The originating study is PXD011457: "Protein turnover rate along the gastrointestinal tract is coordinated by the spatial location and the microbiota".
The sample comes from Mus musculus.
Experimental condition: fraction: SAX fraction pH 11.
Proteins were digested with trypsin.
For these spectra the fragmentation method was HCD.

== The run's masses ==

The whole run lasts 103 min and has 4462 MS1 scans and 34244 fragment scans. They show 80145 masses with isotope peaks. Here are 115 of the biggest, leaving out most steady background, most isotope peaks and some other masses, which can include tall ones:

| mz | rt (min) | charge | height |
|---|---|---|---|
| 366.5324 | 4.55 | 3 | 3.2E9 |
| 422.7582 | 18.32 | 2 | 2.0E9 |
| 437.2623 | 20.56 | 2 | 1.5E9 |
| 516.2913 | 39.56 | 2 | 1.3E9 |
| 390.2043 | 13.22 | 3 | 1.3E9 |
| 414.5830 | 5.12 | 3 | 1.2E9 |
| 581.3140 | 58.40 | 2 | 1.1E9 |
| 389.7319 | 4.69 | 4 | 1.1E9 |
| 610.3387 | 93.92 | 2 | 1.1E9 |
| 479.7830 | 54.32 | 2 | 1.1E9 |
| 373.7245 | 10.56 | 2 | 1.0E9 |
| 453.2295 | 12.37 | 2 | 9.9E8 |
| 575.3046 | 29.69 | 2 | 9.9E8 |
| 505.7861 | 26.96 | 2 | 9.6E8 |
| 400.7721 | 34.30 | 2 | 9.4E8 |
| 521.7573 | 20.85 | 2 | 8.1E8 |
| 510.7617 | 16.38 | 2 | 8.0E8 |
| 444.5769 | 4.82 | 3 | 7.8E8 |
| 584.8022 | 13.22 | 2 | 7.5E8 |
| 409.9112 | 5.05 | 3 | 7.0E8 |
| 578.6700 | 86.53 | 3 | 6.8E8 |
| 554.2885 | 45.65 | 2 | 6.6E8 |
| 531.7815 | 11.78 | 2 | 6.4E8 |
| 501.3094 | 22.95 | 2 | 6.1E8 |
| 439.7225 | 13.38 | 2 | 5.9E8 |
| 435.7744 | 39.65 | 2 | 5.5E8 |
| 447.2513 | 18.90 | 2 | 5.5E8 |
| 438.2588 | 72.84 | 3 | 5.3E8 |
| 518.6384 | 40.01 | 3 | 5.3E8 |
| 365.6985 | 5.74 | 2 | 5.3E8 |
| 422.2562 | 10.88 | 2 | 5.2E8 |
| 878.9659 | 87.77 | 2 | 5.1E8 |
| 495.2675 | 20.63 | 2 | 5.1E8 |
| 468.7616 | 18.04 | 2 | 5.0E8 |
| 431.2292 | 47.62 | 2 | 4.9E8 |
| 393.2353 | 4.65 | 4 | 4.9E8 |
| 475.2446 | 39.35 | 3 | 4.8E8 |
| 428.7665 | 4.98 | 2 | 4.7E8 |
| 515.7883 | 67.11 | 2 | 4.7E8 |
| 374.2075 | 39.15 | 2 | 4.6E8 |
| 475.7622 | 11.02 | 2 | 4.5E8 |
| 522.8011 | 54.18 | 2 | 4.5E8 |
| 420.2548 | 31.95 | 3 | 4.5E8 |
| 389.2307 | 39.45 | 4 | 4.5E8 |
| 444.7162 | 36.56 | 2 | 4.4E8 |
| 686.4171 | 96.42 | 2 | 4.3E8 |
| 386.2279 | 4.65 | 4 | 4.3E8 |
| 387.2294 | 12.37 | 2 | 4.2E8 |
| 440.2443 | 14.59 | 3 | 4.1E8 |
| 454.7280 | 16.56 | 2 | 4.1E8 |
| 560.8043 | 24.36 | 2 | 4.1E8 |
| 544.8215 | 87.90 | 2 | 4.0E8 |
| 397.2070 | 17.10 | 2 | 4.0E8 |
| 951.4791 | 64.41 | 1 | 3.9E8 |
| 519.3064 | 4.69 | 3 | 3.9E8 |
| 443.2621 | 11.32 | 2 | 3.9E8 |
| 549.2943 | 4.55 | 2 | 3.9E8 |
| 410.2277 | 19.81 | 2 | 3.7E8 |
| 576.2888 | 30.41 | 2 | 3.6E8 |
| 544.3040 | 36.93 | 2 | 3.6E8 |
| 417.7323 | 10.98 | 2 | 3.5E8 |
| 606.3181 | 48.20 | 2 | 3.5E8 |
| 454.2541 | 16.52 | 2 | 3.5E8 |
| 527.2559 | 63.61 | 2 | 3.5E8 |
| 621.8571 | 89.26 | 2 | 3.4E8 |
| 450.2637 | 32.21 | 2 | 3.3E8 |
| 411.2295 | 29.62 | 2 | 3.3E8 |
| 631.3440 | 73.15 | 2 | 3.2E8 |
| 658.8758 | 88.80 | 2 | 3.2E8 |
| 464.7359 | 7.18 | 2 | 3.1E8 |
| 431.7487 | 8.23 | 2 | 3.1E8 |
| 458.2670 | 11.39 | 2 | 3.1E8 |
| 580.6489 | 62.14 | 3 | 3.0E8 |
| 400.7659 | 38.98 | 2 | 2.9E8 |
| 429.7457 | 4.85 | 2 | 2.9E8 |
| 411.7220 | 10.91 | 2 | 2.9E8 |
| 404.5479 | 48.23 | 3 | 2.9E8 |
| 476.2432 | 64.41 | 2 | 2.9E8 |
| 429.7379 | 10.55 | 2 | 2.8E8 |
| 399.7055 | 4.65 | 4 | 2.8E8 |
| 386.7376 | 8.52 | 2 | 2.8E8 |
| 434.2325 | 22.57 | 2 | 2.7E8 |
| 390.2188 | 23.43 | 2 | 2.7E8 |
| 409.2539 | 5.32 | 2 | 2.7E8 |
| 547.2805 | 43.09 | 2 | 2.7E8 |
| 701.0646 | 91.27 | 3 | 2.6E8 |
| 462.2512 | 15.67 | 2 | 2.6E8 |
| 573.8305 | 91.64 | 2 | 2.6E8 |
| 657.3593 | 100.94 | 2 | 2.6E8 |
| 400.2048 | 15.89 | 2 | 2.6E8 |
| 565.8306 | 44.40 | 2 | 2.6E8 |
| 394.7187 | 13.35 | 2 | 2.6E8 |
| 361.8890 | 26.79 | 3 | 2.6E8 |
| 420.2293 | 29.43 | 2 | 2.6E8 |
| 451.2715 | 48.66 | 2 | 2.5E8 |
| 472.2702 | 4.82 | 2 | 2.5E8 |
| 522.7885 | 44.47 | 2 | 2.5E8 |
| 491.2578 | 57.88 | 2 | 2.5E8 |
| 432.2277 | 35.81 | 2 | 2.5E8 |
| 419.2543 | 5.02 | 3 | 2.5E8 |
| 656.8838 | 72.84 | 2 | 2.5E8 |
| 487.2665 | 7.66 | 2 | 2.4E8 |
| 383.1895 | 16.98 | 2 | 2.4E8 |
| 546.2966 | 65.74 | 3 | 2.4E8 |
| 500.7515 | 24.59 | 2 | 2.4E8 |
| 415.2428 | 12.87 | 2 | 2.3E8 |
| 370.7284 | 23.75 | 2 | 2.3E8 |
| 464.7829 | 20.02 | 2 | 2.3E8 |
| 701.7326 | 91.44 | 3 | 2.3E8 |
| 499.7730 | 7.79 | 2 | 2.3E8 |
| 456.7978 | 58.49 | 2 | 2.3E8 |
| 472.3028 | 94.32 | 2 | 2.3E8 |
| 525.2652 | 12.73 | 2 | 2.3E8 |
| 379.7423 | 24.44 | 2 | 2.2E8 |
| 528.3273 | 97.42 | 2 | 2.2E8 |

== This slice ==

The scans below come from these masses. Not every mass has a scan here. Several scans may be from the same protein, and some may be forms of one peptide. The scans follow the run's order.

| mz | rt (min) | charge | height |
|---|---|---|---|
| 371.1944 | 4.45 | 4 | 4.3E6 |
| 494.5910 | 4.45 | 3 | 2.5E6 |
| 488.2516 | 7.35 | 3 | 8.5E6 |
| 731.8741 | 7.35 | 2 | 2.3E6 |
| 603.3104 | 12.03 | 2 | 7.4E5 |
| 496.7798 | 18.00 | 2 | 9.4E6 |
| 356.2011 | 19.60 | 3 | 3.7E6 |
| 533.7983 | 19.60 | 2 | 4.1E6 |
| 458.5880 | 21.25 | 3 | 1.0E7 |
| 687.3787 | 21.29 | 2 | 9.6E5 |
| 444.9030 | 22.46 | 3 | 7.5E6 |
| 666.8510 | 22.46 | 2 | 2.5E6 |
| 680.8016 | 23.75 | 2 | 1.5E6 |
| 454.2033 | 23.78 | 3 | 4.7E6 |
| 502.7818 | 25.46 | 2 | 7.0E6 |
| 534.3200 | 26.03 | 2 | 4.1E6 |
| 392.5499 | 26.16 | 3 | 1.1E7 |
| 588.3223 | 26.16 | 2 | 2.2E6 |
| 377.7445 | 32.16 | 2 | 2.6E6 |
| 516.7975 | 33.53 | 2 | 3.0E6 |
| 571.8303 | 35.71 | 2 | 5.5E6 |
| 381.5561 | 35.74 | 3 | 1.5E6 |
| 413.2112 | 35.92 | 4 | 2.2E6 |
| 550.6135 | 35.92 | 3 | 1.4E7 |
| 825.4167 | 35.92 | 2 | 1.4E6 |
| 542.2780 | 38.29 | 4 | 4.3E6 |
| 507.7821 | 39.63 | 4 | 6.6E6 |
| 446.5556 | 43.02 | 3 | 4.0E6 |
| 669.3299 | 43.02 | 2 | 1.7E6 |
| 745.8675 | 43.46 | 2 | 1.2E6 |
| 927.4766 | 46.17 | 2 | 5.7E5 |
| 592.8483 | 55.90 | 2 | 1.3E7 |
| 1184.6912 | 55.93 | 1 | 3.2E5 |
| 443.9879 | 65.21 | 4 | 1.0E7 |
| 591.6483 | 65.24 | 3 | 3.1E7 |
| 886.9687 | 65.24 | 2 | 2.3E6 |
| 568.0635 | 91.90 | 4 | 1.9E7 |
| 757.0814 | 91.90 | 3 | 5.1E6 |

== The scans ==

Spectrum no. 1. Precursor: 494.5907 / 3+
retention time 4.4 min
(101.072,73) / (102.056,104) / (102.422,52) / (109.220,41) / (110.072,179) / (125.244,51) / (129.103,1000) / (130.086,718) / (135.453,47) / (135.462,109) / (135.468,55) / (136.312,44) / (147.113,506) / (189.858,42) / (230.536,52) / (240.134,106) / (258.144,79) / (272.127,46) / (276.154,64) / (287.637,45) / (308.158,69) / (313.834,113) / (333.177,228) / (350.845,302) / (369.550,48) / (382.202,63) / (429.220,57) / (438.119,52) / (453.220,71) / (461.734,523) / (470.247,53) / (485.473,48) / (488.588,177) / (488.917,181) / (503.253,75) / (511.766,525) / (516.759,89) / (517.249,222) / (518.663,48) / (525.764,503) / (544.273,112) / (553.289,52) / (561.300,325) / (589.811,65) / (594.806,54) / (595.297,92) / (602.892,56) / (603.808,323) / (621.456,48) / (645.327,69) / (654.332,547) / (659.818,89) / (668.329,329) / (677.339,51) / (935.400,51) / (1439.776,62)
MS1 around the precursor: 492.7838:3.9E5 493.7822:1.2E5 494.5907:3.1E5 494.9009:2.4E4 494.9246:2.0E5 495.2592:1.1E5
Hits:
  QRRTEHNQVGEK	0.90
Source protein: a variant or close relative of Lamina-associated polypeptide 2, isoforms beta/delta/epsilon/gamma (Tmpo, Q61029)
Marked peaks:
| m/z | ion |
|---|---|
| 147.113 | y1 |
| 276.154 | y2 |
| 333.177 | y3 |
| 461.734 | b7++ |
| 525.764 | b8++ |
| 603.808 | b10++ |
| 668.329 | b11++ |
| 129.103 | y1-H2O |
| 130.086 | y1-NH3 |
| 258.144 | y2-H2O |
| 654.332 | b5-NH3 |
| 453.220 | b7-NH3++ |
| 516.759 | b8-H2O++ |
| 517.249 | b8-NH3++ |
| 594.806 | b10-H2O++ |
| 595.297 | b10-NH3++ |
| 659.818 | b11-NH3++ |
| 101.072 | a1 |
| 488.588 | precursor-H2O+++ |
| 488.917 | precursor-NH3+++ |
| 102.056 | imm E |
| 110.072 | imm H |

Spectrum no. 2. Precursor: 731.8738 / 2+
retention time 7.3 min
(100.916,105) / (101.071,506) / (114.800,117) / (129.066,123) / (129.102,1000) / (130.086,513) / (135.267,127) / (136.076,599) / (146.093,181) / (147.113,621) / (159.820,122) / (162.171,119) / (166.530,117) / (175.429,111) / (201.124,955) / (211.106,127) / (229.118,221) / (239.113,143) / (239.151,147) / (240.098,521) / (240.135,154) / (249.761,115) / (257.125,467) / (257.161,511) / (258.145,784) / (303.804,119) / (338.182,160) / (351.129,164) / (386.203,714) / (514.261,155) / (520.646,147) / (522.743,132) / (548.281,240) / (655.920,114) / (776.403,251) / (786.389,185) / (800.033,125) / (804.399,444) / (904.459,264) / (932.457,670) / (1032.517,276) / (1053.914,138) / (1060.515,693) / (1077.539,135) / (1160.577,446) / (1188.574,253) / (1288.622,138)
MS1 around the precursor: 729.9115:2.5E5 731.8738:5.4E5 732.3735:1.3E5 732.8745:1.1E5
Hits:
  EVYRQQQQQQK	0.99
Source protein: Heterogeneous nuclear ribonucleoprotein D-like (Hnrnpdl, Q9Z130)
Marked peaks:
| m/z | ion |
|---|---|
| 147.113 | y1 |
| 229.118 | b2 |
| 548.281 | b4 |
| 804.399 | b6 |
| 932.457 | b7 |
| 1060.515 | b8 |
| 1188.574 | b9 |
| 129.102 | y1-H2O |
| 130.086 | y1-NH3 |
| 257.161 | y2-H2O |
| 258.145 | y2-NH3 |
| 386.203 | y3-NH3 |
| 514.261 | y4-NH3 |
| 211.106 | b2-H2O |
| 786.389 | b6-H2O |
| 201.124 | a2 |
| 776.403 | a6 |
| 904.459 | a7 |
| 1032.517 | a8 |
| 1160.577 | a9 |
| 257.125 | internal QQ |
| 101.071 | imm Q |
| 136.076 | imm Y |

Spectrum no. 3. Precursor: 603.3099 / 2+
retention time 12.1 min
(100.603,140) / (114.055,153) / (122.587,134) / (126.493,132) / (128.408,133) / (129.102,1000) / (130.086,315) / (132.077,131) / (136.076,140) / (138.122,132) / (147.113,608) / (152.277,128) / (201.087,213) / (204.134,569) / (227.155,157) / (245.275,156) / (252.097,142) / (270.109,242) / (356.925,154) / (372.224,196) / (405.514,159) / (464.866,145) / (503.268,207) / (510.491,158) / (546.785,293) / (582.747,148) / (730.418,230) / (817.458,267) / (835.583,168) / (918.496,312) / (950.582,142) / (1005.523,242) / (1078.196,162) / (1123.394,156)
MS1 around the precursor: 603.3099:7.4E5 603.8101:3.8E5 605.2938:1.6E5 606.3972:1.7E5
Hits:
  (+42.01)-ASSTSTRTPAGK	0.99
Source protein: Zinc finger protein 830 (Znf830, Q8R1N0)
Marked peaks:
| m/z | ion |
|---|---|
| 147.113 | y1 |
| 204.134 | y2 |
| 372.224 | y4 |
| 730.418 | y7 |
| 817.458 | y8 |
| 918.496 | y9 |
| 1005.523 | y10 |
| 503.268 | y10++ |
| 546.785 | y11++ |
| 114.055 | b1 |
| 201.087 | b2 |
| 129.102 | y1-H2O |
| 130.086 | y1-NH3 |
| 270.109 | b3-H2O |

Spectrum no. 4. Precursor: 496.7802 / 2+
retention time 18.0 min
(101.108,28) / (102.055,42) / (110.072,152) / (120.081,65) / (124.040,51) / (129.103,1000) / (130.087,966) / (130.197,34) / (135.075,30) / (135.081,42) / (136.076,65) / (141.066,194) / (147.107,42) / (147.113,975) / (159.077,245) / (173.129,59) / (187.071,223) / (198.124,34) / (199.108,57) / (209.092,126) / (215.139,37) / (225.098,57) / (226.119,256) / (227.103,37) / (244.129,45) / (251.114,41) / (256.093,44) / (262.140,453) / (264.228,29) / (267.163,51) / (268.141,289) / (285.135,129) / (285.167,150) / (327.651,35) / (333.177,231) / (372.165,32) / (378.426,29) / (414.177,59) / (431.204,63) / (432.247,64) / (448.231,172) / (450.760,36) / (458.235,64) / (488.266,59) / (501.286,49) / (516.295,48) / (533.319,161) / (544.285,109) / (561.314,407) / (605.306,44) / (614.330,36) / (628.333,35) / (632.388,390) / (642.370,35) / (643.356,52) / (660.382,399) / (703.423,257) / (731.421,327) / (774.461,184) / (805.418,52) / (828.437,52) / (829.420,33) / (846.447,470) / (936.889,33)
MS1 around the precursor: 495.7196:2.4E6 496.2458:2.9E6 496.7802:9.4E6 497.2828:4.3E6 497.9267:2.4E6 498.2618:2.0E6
Hits:
  QRYLVADK	0.99
Source protein: Lysosomal Pro-X carboxypeptidase (Prcp, Q7TMR0)
Marked peaks:
| m/z | ion |
|---|---|
| 147.113 | y1 |
| 262.140 | y2 |
| 333.177 | y3 |
| 432.247 | y4 |
| 285.167 | b2 |
| 448.231 | b3 |
| 561.314 | b4 |
| 660.382 | b5 |
| 731.421 | b6 |
| 846.447 | b7 |
| 129.103 | y1-H2O |
| 130.087 | y1-NH3 |
| 244.129 | y2-H2O |
| 268.141 | b2-NH3 |
| 431.204 | b3-NH3 |
| 544.285 | b4-NH3 |
| 642.370 | b5-H2O |
| 643.356 | b5-NH3 |
| 828.437 | b7-H2O |
| 829.420 | b7-NH3 |
| 533.319 | a4 |
| 632.388 | a5 |
| 703.423 | a6 |
| 488.266 | precursor-NH3++ |
| 159.077 | internal AD-CO |
| 187.071 | internal AD |
| 101.108 | imm K |
| 136.076 | imm Y |

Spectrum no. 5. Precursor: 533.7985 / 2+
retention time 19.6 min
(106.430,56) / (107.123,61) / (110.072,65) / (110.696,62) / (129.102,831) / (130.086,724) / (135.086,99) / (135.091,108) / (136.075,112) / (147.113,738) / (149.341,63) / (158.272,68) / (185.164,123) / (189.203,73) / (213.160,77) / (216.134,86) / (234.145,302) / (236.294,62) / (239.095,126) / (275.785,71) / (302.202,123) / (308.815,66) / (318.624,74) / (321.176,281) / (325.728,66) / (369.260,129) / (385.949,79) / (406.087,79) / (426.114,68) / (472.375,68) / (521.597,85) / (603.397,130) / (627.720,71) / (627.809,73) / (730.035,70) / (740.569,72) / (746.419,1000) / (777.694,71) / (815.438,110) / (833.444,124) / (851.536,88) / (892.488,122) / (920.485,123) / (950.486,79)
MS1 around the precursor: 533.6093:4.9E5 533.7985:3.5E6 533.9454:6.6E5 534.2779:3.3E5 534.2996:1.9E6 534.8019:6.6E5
Hits:
  VLRYVDSSK	0.99
Source protein: Peptidyl-prolyl cis-trans isomerase D (Ppid, Q9CR16)
Marked peaks:
| m/z | ion |
|---|---|
| 147.113 | y1 |
| 234.145 | y2 |
| 321.176 | y3 |
| 213.160 | b2 |
| 369.260 | b3 |
| 746.419 | b6 |
| 833.444 | b7 |
| 920.485 | b8 |
| 129.102 | y1-H2O |
| 130.086 | y1-NH3 |
| 216.134 | y2-H2O |
| 950.486 | y8-NH3 |
| 815.438 | b7-H2O |
| 185.164 | a2 |
| 892.488 | a8 |
| 136.075 | imm Y |

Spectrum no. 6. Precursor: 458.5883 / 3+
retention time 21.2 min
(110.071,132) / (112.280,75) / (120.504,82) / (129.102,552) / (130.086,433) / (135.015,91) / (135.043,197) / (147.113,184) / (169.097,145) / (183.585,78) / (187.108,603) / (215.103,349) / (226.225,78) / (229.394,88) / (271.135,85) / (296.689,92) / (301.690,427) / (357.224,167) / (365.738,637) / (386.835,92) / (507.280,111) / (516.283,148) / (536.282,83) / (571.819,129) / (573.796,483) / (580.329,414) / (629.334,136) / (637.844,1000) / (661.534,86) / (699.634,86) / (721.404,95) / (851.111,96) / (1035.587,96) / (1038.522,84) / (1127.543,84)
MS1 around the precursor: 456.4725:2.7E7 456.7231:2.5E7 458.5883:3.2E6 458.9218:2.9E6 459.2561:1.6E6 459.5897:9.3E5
Hits:
  VDVNTDRRISAK	0.90
Source protein: 45 kDa calcium-binding protein (Sdf4, Q61112)
Marked peaks:
| m/z | ion |
|---|---|
| 147.113 | y1 |
| 365.738 | y6++ |
| 580.329 | y10++ |
| 637.844 | y11++ |
| 215.103 | b2 |
| 129.102 | y1-H2O |
| 130.086 | y1-NH3 |
| 357.224 | y6-NH3++ |
| 571.819 | y10-NH3++ |
| 629.334 | y11-NH3++ |
| 187.108 | a2 |

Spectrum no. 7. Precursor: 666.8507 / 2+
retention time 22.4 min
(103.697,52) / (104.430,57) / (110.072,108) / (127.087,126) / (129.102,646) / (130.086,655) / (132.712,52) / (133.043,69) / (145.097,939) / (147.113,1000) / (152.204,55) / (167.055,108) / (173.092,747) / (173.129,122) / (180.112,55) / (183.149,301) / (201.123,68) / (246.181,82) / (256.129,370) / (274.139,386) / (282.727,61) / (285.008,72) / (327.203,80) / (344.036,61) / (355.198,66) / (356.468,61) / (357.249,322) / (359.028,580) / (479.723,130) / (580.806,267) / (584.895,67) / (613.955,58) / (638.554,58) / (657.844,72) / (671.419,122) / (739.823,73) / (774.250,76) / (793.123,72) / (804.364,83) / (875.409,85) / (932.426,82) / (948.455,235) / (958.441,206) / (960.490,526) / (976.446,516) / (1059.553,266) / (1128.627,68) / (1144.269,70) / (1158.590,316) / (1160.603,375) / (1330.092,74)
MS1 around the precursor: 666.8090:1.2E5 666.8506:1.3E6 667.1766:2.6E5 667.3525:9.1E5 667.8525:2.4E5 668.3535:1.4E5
Hits:
  TATVC(+57.02)ERGTPIK	0.99
Source protein: Stromal cell-derived factor 2 (Sdf2, Q9DCT5)
Marked peaks:
| m/z | ion |
|---|---|
| 147.113 | y1 |
| 357.249 | y3 |
| 671.419 | y6 |
| 960.490 | y8 |
| 1059.553 | y9 |
| 1160.603 | y10 |
| 580.806 | y10++ |
| 173.092 | b2 |
| 274.139 | b3 |
| 875.409 | b8 |
| 976.446 | b9 |
| 129.102 | y1-H2O |
| 130.086 | y1-NH3 |
| 327.203 | y6-H2O++ |
| 256.129 | b3-H2O |
| 355.198 | b4-H2O |
| 958.441 | b9-H2O |
| 479.723 | b9-H2O++ |
| 145.097 | a2 |
| 948.455 | a9 |
| 657.844 | precursor-H2O++ |
| 173.129 | internal TV-CO |
| 201.123 | internal TV |
| 133.043 | imm C(cam) |

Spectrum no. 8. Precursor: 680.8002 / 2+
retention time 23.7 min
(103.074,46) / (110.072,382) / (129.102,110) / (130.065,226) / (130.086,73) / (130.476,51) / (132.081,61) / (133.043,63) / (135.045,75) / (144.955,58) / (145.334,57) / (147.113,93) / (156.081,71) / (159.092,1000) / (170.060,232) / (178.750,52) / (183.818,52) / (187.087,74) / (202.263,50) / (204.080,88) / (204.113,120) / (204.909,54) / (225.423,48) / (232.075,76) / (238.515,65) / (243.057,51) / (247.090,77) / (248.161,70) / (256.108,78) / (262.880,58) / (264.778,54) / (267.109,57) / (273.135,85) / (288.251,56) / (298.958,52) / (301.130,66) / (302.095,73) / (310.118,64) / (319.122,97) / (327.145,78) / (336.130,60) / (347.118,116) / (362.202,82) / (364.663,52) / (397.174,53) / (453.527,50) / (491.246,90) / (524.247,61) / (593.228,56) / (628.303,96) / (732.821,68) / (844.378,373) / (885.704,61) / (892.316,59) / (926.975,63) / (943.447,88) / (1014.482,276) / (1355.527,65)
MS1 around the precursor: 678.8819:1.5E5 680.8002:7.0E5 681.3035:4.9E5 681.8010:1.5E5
Hits:
  WC(+57.02)AVSEHENTK	0.99
Source protein: Serotransferrin (Tf, Q921I1)
Marked peaks:
| m/z | ion |
|---|---|
| 147.113 | y1 |
| 248.161 | y2 |
| 362.202 | y3 |
| 491.246 | y4 |
| 628.303 | y5 |
| 844.378 | y7 |
| 943.447 | y8 |
| 1014.482 | y9 |
| 347.118 | b2 |
| 129.102 | y1-H2O |
| 130.086 | y1-NH3 |
| 319.122 | a2 |
| 204.080 | internal C(+57.02)A-CO |
| 232.075 | internal C(+57.02)A |
| 267.109 | internal EH |
| 110.072 | imm H |
| 133.043 | imm C(cam) |
| 159.092 | imm W |

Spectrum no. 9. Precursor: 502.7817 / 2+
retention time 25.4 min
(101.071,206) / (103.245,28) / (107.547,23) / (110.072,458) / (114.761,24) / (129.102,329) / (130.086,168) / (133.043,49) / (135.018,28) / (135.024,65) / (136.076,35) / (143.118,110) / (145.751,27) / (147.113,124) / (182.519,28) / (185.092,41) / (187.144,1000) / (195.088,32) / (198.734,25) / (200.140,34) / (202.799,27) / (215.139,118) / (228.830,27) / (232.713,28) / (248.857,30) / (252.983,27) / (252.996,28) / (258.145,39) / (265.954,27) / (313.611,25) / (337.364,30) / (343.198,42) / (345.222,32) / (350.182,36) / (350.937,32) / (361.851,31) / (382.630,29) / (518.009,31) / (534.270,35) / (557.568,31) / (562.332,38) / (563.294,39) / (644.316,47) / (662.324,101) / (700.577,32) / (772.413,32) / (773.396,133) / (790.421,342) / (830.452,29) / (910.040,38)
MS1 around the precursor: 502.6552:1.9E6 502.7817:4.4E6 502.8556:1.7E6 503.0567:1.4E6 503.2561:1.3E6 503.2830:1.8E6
Hits:
  TLQVRMEK	0.85
Source protein: Cystathionine gamma-lyase (Cth, Q8VCN5)
Marked peaks:
| m/z | ion |
|---|---|
| 147.113 | y1 |
| 563.294 | y4 |
| 790.421 | y6 |
| 215.139 | b2 |
| 343.198 | b3 |
| 129.102 | y1-H2O |
| 130.086 | y1-NH3 |
| 258.145 | y2-H2O |
| 772.413 | y6-H2O |
| 773.396 | y6-NH3 |
| 187.144 | a2 |
| 101.071 | imm Q |

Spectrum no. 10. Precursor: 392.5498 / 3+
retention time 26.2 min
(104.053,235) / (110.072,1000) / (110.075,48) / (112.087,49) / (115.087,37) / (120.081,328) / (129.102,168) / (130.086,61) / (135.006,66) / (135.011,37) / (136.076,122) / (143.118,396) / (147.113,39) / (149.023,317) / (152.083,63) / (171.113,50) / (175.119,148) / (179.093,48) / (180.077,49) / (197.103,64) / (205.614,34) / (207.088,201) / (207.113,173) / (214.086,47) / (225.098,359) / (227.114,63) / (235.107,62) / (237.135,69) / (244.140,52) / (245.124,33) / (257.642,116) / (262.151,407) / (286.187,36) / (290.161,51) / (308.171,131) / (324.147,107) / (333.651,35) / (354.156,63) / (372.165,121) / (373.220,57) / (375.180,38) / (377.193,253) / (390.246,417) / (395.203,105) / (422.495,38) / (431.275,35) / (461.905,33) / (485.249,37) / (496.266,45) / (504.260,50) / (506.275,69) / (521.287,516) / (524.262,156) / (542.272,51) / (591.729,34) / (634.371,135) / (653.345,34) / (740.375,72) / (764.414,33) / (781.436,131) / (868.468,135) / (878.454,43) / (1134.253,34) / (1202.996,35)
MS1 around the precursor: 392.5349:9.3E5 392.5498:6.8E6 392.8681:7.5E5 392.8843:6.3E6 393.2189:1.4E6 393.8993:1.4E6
Hits:
  AVHSFLMSRK	0.99
Source protein: Diamine oxidase [copper-containing] (Aoc1, Q8JZQ5)
Marked peaks:
| m/z | ion |
|---|---|
| 147.113 | y1 |
| 390.246 | y3 |
| 521.287 | y4 |
| 634.371 | y5 |
| 781.436 | y6 |
| 868.468 | y7 |
| 171.113 | b2 |
| 308.171 | b3 |
| 395.203 | b4 |
| 542.272 | b5 |
| 129.102 | y1-H2O |
| 130.086 | y1-NH3 |
| 286.187 | y2-NH3 |
| 373.220 | y3-NH3 |
| 504.260 | y4-NH3 |
| 764.414 | y6-NH3 |
| 290.161 | b3-H2O |
| 377.193 | b4-H2O |
| 524.262 | b5-H2O |
| 143.118 | a2 |
| 197.103 | internal HS-CO |
| 207.088 | internal HS-H2O |
| 207.113 | internal SF-CO |
| 225.098 | internal HS |
| 235.107 | internal SF |
| 237.135 | internal VH |
| 244.140 | internal SR |
| 354.156 | internal HSF-H2O |
| 372.165 | internal HSF |
| 375.180 | internal MSR |
| 485.249 | internal HSFL |
| 104.053 | imm M |
| 110.072 | imm H |
| 112.087 | imm R-NH3 |
| 120.081 | imm F |

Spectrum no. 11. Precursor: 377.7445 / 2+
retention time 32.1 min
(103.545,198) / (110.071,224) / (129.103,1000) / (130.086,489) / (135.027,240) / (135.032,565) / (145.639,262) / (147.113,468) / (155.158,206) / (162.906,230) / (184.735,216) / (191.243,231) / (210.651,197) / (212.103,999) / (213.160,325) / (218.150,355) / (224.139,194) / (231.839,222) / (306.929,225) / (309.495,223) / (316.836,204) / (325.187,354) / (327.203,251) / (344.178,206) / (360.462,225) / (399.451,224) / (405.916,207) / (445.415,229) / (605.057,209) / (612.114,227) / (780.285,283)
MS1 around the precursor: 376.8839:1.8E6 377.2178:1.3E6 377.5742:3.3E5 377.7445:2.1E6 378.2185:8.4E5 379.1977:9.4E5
Hits: none found

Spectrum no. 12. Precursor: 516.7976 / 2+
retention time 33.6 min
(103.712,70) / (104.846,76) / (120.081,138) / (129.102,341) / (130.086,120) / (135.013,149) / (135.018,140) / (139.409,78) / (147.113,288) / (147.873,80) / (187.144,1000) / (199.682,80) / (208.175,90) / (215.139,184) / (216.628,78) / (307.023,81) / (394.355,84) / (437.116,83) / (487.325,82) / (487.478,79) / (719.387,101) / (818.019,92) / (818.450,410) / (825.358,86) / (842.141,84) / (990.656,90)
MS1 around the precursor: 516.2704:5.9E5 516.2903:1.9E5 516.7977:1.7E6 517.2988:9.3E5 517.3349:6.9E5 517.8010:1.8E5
Hits:
  TLVERVGMK	0.90
Source protein: Pumilio homolog 3 (Pum3, Q8BKS9)
Marked peaks:
| m/z | ion |
|---|---|
| 147.113 | y1 |
| 719.387 | y6 |
| 818.450 | y7 |
| 215.139 | b2 |
| 129.102 | y1-H2O |
| 130.086 | y1-NH3 |
| 187.144 | a2 |

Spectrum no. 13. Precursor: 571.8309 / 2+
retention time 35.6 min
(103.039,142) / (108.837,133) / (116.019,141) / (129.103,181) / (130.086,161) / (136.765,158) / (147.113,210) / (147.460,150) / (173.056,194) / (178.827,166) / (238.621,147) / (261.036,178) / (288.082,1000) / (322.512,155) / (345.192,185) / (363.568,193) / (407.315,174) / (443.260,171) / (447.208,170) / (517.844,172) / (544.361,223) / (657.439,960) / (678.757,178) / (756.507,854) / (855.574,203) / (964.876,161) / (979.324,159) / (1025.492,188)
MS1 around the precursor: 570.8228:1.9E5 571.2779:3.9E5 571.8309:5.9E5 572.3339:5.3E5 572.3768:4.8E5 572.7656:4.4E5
Hits:
  DGDVVILRQK	0.99
Source protein: Protein DDI1 homolog 2 (Ddi2, A2ADY9)
Marked peaks:
| m/z | ion |
|---|---|
| 147.113 | y1 |
| 544.361 | y4 |
| 657.439 | y5 |
| 756.507 | y6 |
| 855.574 | y7 |
| 173.056 | b2 |
| 288.082 | b3 |
| 129.103 | y1-H2O |
| 130.086 | y1-NH3 |

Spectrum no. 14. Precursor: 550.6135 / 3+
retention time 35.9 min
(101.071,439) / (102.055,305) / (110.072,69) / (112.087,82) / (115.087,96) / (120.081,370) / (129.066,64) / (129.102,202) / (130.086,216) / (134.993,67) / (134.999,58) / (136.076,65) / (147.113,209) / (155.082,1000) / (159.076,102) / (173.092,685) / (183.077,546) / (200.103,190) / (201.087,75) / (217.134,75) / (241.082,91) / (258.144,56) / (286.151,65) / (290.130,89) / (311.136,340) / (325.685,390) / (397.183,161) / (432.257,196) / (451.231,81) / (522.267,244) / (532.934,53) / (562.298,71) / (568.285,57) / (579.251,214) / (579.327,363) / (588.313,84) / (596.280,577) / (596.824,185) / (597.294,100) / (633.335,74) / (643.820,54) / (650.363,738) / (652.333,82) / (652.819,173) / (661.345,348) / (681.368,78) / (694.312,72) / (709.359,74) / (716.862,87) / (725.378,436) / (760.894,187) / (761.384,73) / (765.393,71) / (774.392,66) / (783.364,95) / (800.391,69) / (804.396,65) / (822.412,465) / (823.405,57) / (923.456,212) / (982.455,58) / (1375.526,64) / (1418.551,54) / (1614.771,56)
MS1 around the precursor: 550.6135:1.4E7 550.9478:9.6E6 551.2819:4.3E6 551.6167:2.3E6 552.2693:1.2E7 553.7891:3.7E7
Hits:
  EAQERLTGDAFREK	0.99
Source protein: Thioredoxin domain-containing protein 12 (Txndc12, Q9CQU0)
Marked peaks:
| m/z | ion |
|---|---|
| 147.113 | y1 |
| 432.257 | y3 |
| 579.327 | y4 |
| 650.363 | y5 |
| 325.685 | y5++ |
| 765.393 | y6 |
| 822.412 | y7 |
| 923.456 | y8 |
| 596.824 | y10++ |
| 661.345 | y11++ |
| 725.378 | y12++ |
| 760.894 | y13++ |
| 201.087 | b2 |
| 129.102 | y1-H2O |
| 130.086 | y1-NH3 |
| 258.144 | y2-H2O |
| 562.298 | y4-NH3 |
| 633.335 | y5-NH3 |
| 804.396 | y7-H2O |
| 588.313 | y10-NH3++ |
| 716.862 | y12-NH3++ |
| 183.077 | b2-H2O |
| 311.136 | b3-H2O |
| 596.280 | b5-H2O |
| 709.359 | b6-H2O |
| 982.455 | b9-H2O |
| 102.055 | a1 |
| 173.092 | a2 |
| 159.076 | internal TG |
| 200.103 | internal AQ |
| 286.151 | internal ER |
| 101.071 | imm Q |
| 112.087 | imm R-NH3 |
| 120.081 | imm F |

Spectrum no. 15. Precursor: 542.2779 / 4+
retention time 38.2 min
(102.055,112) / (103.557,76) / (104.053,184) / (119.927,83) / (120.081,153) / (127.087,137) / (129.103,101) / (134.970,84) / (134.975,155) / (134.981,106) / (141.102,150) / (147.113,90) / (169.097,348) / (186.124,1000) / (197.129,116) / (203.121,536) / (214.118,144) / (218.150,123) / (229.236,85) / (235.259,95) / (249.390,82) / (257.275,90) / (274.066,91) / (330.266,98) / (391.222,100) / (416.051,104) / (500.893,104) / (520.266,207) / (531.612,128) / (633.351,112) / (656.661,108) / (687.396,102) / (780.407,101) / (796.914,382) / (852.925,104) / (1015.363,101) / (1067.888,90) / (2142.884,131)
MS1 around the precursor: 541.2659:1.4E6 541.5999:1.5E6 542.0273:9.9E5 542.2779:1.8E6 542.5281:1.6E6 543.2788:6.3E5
Hits:
  NVMVEPHRHEGVFIC(+57.02)RGK at M+1	0.90
Source protein: rRNA 2'-O-methyltransferase fibrillarin (Fbl, P35550)
Marked peaks:
| m/z | ion |
|---|---|
| 147.113 | y1 |
| 520.266 | y4 |
| 633.351 | y5 |
| 796.914 | y13++ |
| 531.612 | y13+++ |
| 214.118 | b2 |
| 129.103 | y1-H2O |
| 852.925 | y14-NH3++ |
| 186.124 | a2 |
| 391.222 | internal PHR |
| 102.055 | imm E |
| 104.053 | imm M |
| 120.081 | imm F |

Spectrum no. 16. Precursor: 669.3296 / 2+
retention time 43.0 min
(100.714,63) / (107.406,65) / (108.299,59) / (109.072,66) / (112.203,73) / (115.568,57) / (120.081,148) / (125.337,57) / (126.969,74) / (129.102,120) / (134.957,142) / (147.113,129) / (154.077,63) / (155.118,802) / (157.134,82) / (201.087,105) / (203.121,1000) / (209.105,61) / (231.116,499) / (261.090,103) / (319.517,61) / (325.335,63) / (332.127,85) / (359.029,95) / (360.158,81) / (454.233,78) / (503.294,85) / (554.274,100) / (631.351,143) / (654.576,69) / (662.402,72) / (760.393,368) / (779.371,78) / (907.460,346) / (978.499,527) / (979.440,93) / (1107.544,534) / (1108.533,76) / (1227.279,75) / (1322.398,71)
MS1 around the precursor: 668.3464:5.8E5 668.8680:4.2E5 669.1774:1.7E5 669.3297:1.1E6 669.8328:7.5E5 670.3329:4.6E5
Hits:
  VMEAFEQAERK	0.99
Source protein: 2-oxoisovalerate dehydrogenase subunit alpha, mitochondrial (Bckdha, P50136)
Marked peaks:
| m/z | ion |
|---|---|
| 147.113 | y1 |
| 503.294 | y4 |
| 631.351 | y5 |
| 760.393 | y6 |
| 907.460 | y7 |
| 454.233 | y7++ |
| 978.499 | y8 |
| 1107.544 | y9 |
| 554.274 | y9++ |
| 231.116 | b2 |
| 360.158 | b3 |
| 129.102 | y1-H2O |
| 203.121 | a2 |
| 201.087 | internal EA |
| 261.090 | internal ME |
| 332.127 | internal MEA |
| 120.081 | imm F |

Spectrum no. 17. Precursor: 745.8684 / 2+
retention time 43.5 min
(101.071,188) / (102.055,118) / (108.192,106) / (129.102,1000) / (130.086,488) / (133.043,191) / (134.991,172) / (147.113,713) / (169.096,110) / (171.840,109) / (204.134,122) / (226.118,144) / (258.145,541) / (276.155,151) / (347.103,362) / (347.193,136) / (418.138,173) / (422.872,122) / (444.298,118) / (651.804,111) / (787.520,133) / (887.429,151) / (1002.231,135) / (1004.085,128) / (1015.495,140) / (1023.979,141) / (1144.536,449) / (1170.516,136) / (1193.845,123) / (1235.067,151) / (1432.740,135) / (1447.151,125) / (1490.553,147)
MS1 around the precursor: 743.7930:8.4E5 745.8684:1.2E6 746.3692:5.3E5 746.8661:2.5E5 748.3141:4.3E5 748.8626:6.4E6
Hits:
  C(+57.02)GEAIRSLQEAEK	0.99
Source protein: BRO1 domain-containing protein BROX (Brox, Q8K2Q7)
Marked peaks:
| m/z | ion |
|---|---|
| 147.113 | y1 |
| 276.155 | y2 |
| 347.193 | y3 |
| 347.103 | b3 |
| 418.138 | b4 |
| 887.429 | b8 |
| 1015.495 | b9 |
| 1144.536 | b10 |
| 129.102 | y1-H2O |
| 130.086 | y1-NH3 |
| 258.145 | y2-H2O |
| 133.043 | a1 |
| 101.071 | imm Q |
| 102.055 | imm E |

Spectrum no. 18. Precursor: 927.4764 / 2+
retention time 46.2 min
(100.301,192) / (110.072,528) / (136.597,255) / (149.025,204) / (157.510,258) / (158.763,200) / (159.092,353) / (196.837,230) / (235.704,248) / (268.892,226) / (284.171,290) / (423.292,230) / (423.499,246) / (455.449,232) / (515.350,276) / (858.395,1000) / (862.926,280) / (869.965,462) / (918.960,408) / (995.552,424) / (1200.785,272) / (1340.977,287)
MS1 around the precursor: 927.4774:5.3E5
Hits:
  DLQTREDIRNAAWHK at M+1	0.60
Source protein: Protein NipSnap homolog 2 (Nipsnap2, O55126), if the peptide is right
Marked peaks:
| m/z | ion |
|---|---|
| 284.171 | y2 |
| 995.552 | y8 |
| 858.395 | b7 |
| 110.072 | imm H |
| 159.092 | imm W |

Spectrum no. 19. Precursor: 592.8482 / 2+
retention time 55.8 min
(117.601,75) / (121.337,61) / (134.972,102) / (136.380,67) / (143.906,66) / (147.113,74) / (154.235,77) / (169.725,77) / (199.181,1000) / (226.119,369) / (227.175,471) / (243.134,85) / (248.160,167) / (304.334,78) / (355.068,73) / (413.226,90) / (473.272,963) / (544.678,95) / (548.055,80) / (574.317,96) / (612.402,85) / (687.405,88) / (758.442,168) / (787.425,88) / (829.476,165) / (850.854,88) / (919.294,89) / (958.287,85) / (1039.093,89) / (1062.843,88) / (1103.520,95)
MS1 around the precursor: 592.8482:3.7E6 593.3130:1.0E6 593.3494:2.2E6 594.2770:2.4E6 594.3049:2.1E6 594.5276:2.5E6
Hits:
  LLEAAITPQTK	0.99
Source protein: Cystathionine gamma-lyase (Cth, Q8VCN5)
Marked peaks:
| m/z | ion |
|---|---|
| 147.113 | y1 |
| 248.160 | y2 |
| 473.272 | y4 |
| 574.317 | y5 |
| 687.405 | y6 |
| 758.442 | y7 |
| 829.476 | y8 |
| 227.175 | b2 |
| 199.181 | a2 |
| 226.119 | internal PQ |
| 243.134 | internal LE |

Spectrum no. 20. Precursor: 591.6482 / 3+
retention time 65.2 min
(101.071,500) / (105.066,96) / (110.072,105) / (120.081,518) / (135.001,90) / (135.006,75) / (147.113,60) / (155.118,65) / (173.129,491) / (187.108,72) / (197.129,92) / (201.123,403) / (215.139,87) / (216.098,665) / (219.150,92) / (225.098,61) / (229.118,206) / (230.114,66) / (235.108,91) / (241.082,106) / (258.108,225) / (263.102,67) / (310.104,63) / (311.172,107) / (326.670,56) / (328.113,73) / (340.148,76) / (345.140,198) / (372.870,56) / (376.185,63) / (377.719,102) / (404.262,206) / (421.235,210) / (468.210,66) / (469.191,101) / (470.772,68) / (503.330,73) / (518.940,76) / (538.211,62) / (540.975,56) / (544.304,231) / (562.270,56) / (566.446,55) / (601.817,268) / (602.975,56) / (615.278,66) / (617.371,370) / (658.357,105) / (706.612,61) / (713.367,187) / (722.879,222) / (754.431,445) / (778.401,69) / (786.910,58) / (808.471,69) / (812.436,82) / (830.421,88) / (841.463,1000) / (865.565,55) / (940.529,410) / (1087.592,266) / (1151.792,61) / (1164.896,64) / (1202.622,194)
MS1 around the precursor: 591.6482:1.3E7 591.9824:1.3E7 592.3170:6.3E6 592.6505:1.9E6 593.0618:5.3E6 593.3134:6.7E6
Hits:
  LSQELDFVSHNVRTK	0.99
Source protein: Nucleobindin-1 (Nucb1, Q02819)
Marked peaks:
| m/z | ion |
|---|---|
| 147.113 | y1 |
| 404.262 | y3 |
| 503.330 | y4 |
| 617.371 | y5 |
| 754.431 | y6 |
| 377.719 | y6++ |
| 841.463 | y7 |
| 421.235 | y7++ |
| 940.529 | y8 |
| 470.772 | y8++ |
| 1087.592 | y9 |
| 544.304 | y9++ |
| 1202.622 | y10 |
| 601.817 | y10++ |
| 658.357 | y11++ |
| 722.879 | y12++ |
| 786.910 | y13++ |
| 830.421 | y14++ |
| 201.123 | b2 |
| 778.401 | y13-NH3++ |
| 311.172 | b3-H2O |
| 173.129 | a2 |
| 187.108 | internal VS |
| 216.098 | internal SQ |
| 225.098 | internal SH |
| 229.118 | internal LD |
| 230.114 | internal QE-CO |
| 235.108 | internal DF-CO |
| 258.108 | internal QE |
| 263.102 | internal DF |
| 345.140 | internal SQE |
| 376.185 | internal LDF |
| 101.071 | imm Q |
| 110.072 | imm H |
| 120.081 | imm F |

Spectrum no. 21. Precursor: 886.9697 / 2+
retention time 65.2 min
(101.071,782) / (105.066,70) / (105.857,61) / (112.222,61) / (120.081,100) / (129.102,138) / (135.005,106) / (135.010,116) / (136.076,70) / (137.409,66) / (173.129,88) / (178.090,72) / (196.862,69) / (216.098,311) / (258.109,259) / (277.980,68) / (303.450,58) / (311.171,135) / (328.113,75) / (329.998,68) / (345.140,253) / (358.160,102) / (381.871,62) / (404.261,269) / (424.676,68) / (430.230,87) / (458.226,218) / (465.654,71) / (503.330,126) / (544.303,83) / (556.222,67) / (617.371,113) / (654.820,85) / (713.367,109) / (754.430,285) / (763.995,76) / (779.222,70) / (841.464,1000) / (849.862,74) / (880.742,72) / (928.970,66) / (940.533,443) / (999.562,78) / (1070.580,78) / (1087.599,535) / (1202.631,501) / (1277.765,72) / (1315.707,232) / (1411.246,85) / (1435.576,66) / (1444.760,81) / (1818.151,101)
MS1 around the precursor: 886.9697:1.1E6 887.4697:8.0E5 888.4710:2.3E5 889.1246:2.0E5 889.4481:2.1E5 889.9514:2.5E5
The same neutral mass as scan 20, in a different charge state and at about the same time. The peaks in common include scan 20's y4, y5, y6, y7, y8, y9, y9++ and y10.
Hits:
  LSQELDFVSHNVRTK	0.99
Source protein: Nucleobindin-1 (Nucb1, Q02819)
Marked peaks:
| m/z | ion |
|---|---|
| 404.261 | y3 |
| 503.330 | y4 |
| 617.371 | y5 |
| 754.430 | y6 |
| 841.464 | y7 |
| 940.533 | y8 |
| 1087.599 | y9 |
| 544.303 | y9++ |
| 1202.631 | y10 |
| 1315.707 | y11 |
| 1444.760 | y12 |
| 458.226 | b4 |
| 129.102 | y1-H2O |
| 1070.580 | y9-NH3 |
| 311.171 | b3-H2O |
| 173.129 | a2 |
| 430.230 | a4 |
| 216.098 | internal SQ |
| 258.109 | internal QE |
| 345.140 | internal SQE |
| 358.160 | internal ELD |
| 101.071 | imm Q |
| 120.081 | imm F |

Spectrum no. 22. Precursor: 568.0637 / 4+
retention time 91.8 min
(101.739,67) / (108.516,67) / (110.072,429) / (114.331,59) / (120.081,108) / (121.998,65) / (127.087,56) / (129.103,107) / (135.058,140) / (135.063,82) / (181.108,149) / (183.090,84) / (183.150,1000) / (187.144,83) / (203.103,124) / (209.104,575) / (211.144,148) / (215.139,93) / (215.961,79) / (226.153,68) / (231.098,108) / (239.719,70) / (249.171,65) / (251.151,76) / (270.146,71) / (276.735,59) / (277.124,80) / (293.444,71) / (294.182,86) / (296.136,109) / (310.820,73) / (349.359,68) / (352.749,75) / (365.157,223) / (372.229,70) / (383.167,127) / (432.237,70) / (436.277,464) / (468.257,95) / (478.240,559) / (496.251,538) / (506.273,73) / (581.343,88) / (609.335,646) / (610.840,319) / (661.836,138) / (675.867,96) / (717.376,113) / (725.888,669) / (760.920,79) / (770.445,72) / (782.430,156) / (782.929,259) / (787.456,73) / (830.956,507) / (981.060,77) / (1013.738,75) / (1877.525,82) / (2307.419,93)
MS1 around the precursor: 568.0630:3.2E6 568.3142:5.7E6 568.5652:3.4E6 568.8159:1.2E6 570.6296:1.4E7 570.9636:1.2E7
Hits:
  HASSILPITEFSDITRRTPK	0.90
Source protein: Lamina-associated polypeptide 2, isoforms beta/delta/epsilon/gamma (Tmpo, Q61029)
Marked peaks:
| m/z | ion |
|---|---|
| 436.277 | y7++ |
| 610.840 | y10++ |
| 725.888 | y12++ |
| 782.430 | y13++ |
| 830.956 | y14++ |
| 209.104 | b2 |
| 296.136 | b3 |
| 383.167 | b4 |
| 496.251 | b5 |
| 609.335 | b6 |
| 129.103 | y1-H2O |
| 226.153 | y2-H2O |
| 717.376 | y12-NH3++ |
| 365.157 | b4-H2O |
| 478.240 | b5-H2O |
| 181.108 | a2 |
| 468.257 | a5 |
| 581.343 | a6 |
| 183.150 | internal LP-CO |
| 187.144 | internal IT-CO |
| 203.103 | internal TE-CO |
| 211.144 | internal LP |
| 215.139 | internal IT |
| 231.098 | internal TE |
| 110.072 | imm H |
| 120.081 | imm F |
| 782.929 | y13++ isotope |

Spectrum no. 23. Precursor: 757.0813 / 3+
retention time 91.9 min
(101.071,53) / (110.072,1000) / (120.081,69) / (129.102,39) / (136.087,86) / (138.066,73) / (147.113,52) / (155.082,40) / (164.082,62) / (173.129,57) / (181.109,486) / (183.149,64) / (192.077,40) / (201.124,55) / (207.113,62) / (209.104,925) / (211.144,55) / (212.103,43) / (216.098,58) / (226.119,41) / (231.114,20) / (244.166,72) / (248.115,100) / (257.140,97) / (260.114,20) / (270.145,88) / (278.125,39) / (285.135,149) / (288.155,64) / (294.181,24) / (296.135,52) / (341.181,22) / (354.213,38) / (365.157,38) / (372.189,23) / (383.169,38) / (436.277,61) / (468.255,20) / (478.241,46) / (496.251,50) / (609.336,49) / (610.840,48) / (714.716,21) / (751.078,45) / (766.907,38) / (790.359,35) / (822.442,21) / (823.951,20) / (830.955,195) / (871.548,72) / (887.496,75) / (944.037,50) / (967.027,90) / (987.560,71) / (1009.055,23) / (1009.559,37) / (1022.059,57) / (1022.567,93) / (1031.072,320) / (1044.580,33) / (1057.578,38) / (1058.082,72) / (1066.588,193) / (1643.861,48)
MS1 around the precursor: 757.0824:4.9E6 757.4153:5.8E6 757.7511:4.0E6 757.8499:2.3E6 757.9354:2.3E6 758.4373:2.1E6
The same neutral mass as scan 22, at another charge and at about the same time. Recurring here: scan 22's b2, b3, b4, b5, b6, y7++, y10++ and y14++.
Hits:
  HASSILPITEFSDITRRTPK	0.99
Source protein: Lamina-associated polypeptide 2, isoforms beta/delta/epsilon/gamma (Tmpo, Q61029)
Marked peaks:
| m/z | ion |
|---|---|
| 147.113 | y1 |
| 244.166 | y2 |
| 871.548 | y7 |
| 436.277 | y7++ |
| 610.840 | y10++ |
| 830.955 | y14++ |
| 887.496 | y15++ |
| 944.037 | y16++ |
| 987.560 | y17++ |
| 1031.072 | y18++ |
| 1066.588 | y19++ |
| 209.104 | b2 |
| 296.135 | b3 |
| 383.169 | b4 |
| 496.251 | b5 |
| 609.336 | b6 |
| 129.102 | y1-H2O |
| 1643.861 | y14-NH3 |
| 822.442 | y14-NH3++ |
| 1022.059 | y18-H2O++ |
| 1022.567 | y18-NH3++ |
| 1057.578 | y19-H2O++ |
| 1058.082 | y19-NH3++ |
| 278.125 | b3-H2O |
| 365.157 | b4-H2O |
| 478.241 | b5-H2O |
| 181.109 | a2 |
| 468.255 | a5 |
| 751.078 | precursor-H2O+++ |
| 173.129 | internal SI-CO |
| 183.149 | internal LP-CO |
| 201.124 | internal SI |
| 211.144 | internal LP |
| 270.145 | internal SSI-H2O |
| 288.155 | internal SSI |
| 110.072 | imm H |
| 120.081 | imm F |

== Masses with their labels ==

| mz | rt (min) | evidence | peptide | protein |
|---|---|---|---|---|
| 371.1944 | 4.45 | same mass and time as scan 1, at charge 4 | QRRTEHNQVGEK | a variant or close relative of Tmpo |
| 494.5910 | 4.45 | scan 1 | QRRTEHNQVGEK | a variant or close relative of Tmpo |
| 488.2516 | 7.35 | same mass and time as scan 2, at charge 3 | EVYRQQQQQQK | Hnrnpdl |
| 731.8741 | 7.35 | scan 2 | EVYRQQQQQQK | Hnrnpdl |
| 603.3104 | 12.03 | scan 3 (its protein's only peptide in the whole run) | (+42.01)-ASSTSTRTPAGK | Znf830 (rests on one peptide) |
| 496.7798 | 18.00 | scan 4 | QRYLVADK | Prcp |
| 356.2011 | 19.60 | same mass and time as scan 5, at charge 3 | VLRYVDSSK | Ppid |
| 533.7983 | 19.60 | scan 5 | VLRYVDSSK | Ppid |
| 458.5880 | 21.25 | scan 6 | VDVNTDRRISAK | Sdf4 |
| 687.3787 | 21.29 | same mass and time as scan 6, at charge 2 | VDVNTDRRISAK | Sdf4 |
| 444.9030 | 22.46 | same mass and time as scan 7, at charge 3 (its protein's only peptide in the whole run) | TATVC(+57.02)ERGTPIK | Sdf2 (rests on one peptide) |
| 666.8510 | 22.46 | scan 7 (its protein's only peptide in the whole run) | TATVC(+57.02)ERGTPIK | Sdf2 (rests on one peptide) |
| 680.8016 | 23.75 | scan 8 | WC(+57.02)AVSEHENTK | Tf |
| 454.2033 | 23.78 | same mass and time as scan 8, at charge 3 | WC(+57.02)AVSEHENTK | Tf |
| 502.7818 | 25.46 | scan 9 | TLQVRMEK | Cth |
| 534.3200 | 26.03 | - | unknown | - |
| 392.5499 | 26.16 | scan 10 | AVHSFLMSRK | Aoc1 |
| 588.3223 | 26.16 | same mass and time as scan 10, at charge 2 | AVHSFLMSRK | Aoc1 |
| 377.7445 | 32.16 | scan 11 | unknown | - |
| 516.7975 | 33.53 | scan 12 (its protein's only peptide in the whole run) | TLVERVGMK | Pum3 (rests on one peptide) |
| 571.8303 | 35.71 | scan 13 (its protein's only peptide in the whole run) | DGDVVILRQK | Ddi2 (rests on one peptide) |
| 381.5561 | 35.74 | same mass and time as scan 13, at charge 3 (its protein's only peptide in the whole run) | DGDVVILRQK | Ddi2 (rests on one peptide) |
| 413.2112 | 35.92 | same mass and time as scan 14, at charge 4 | EAQERLTGDAFREK | Txndc12 |
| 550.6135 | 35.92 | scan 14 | EAQERLTGDAFREK | Txndc12 |
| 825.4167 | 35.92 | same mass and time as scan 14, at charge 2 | EAQERLTGDAFREK | Txndc12 |
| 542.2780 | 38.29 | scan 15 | NVMVEPHRHEGVFIC(+57.02)RGK at M+1 | Fbl |
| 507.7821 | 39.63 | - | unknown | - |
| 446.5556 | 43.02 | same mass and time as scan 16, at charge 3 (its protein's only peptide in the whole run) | VMEAFEQAERK | Bckdha (rests on one peptide) |
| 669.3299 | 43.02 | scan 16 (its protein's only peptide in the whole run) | VMEAFEQAERK | Bckdha (rests on one peptide) |
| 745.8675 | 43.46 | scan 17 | C(+57.02)GEAIRSLQEAEK | Brox |
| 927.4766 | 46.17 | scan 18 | DLQTREDIRNAAWHK at M+1 (uncertain) | Nipsnap2, if the peptide is right |
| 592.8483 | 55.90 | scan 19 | LLEAAITPQTK | Cth |
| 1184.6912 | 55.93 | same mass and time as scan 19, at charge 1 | LLEAAITPQTK | Cth |
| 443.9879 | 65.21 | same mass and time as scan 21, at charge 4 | LSQELDFVSHNVRTK | Nucb1 |
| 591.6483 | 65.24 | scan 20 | LSQELDFVSHNVRTK | Nucb1 |
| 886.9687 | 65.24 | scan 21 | LSQELDFVSHNVRTK | Nucb1 |
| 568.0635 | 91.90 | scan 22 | HASSILPITEFSDITRRTPK | Tmpo |
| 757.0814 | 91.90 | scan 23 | HASSILPITEFSDITRRTPK | Tmpo |

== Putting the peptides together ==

- Scans 1, 22 and 23: 2 peptides of Lamina-associated polypeptide 2, isoforms beta/delta/epsilon/gamma (Tmpo, Q61029) or of its close relatives.
- Scans 9 and 19: 2 peptides of Cystathionine gamma-lyase (Cth, Q8VCN5). These scans cover residues 141-151 and 260-267 of its 398 residues.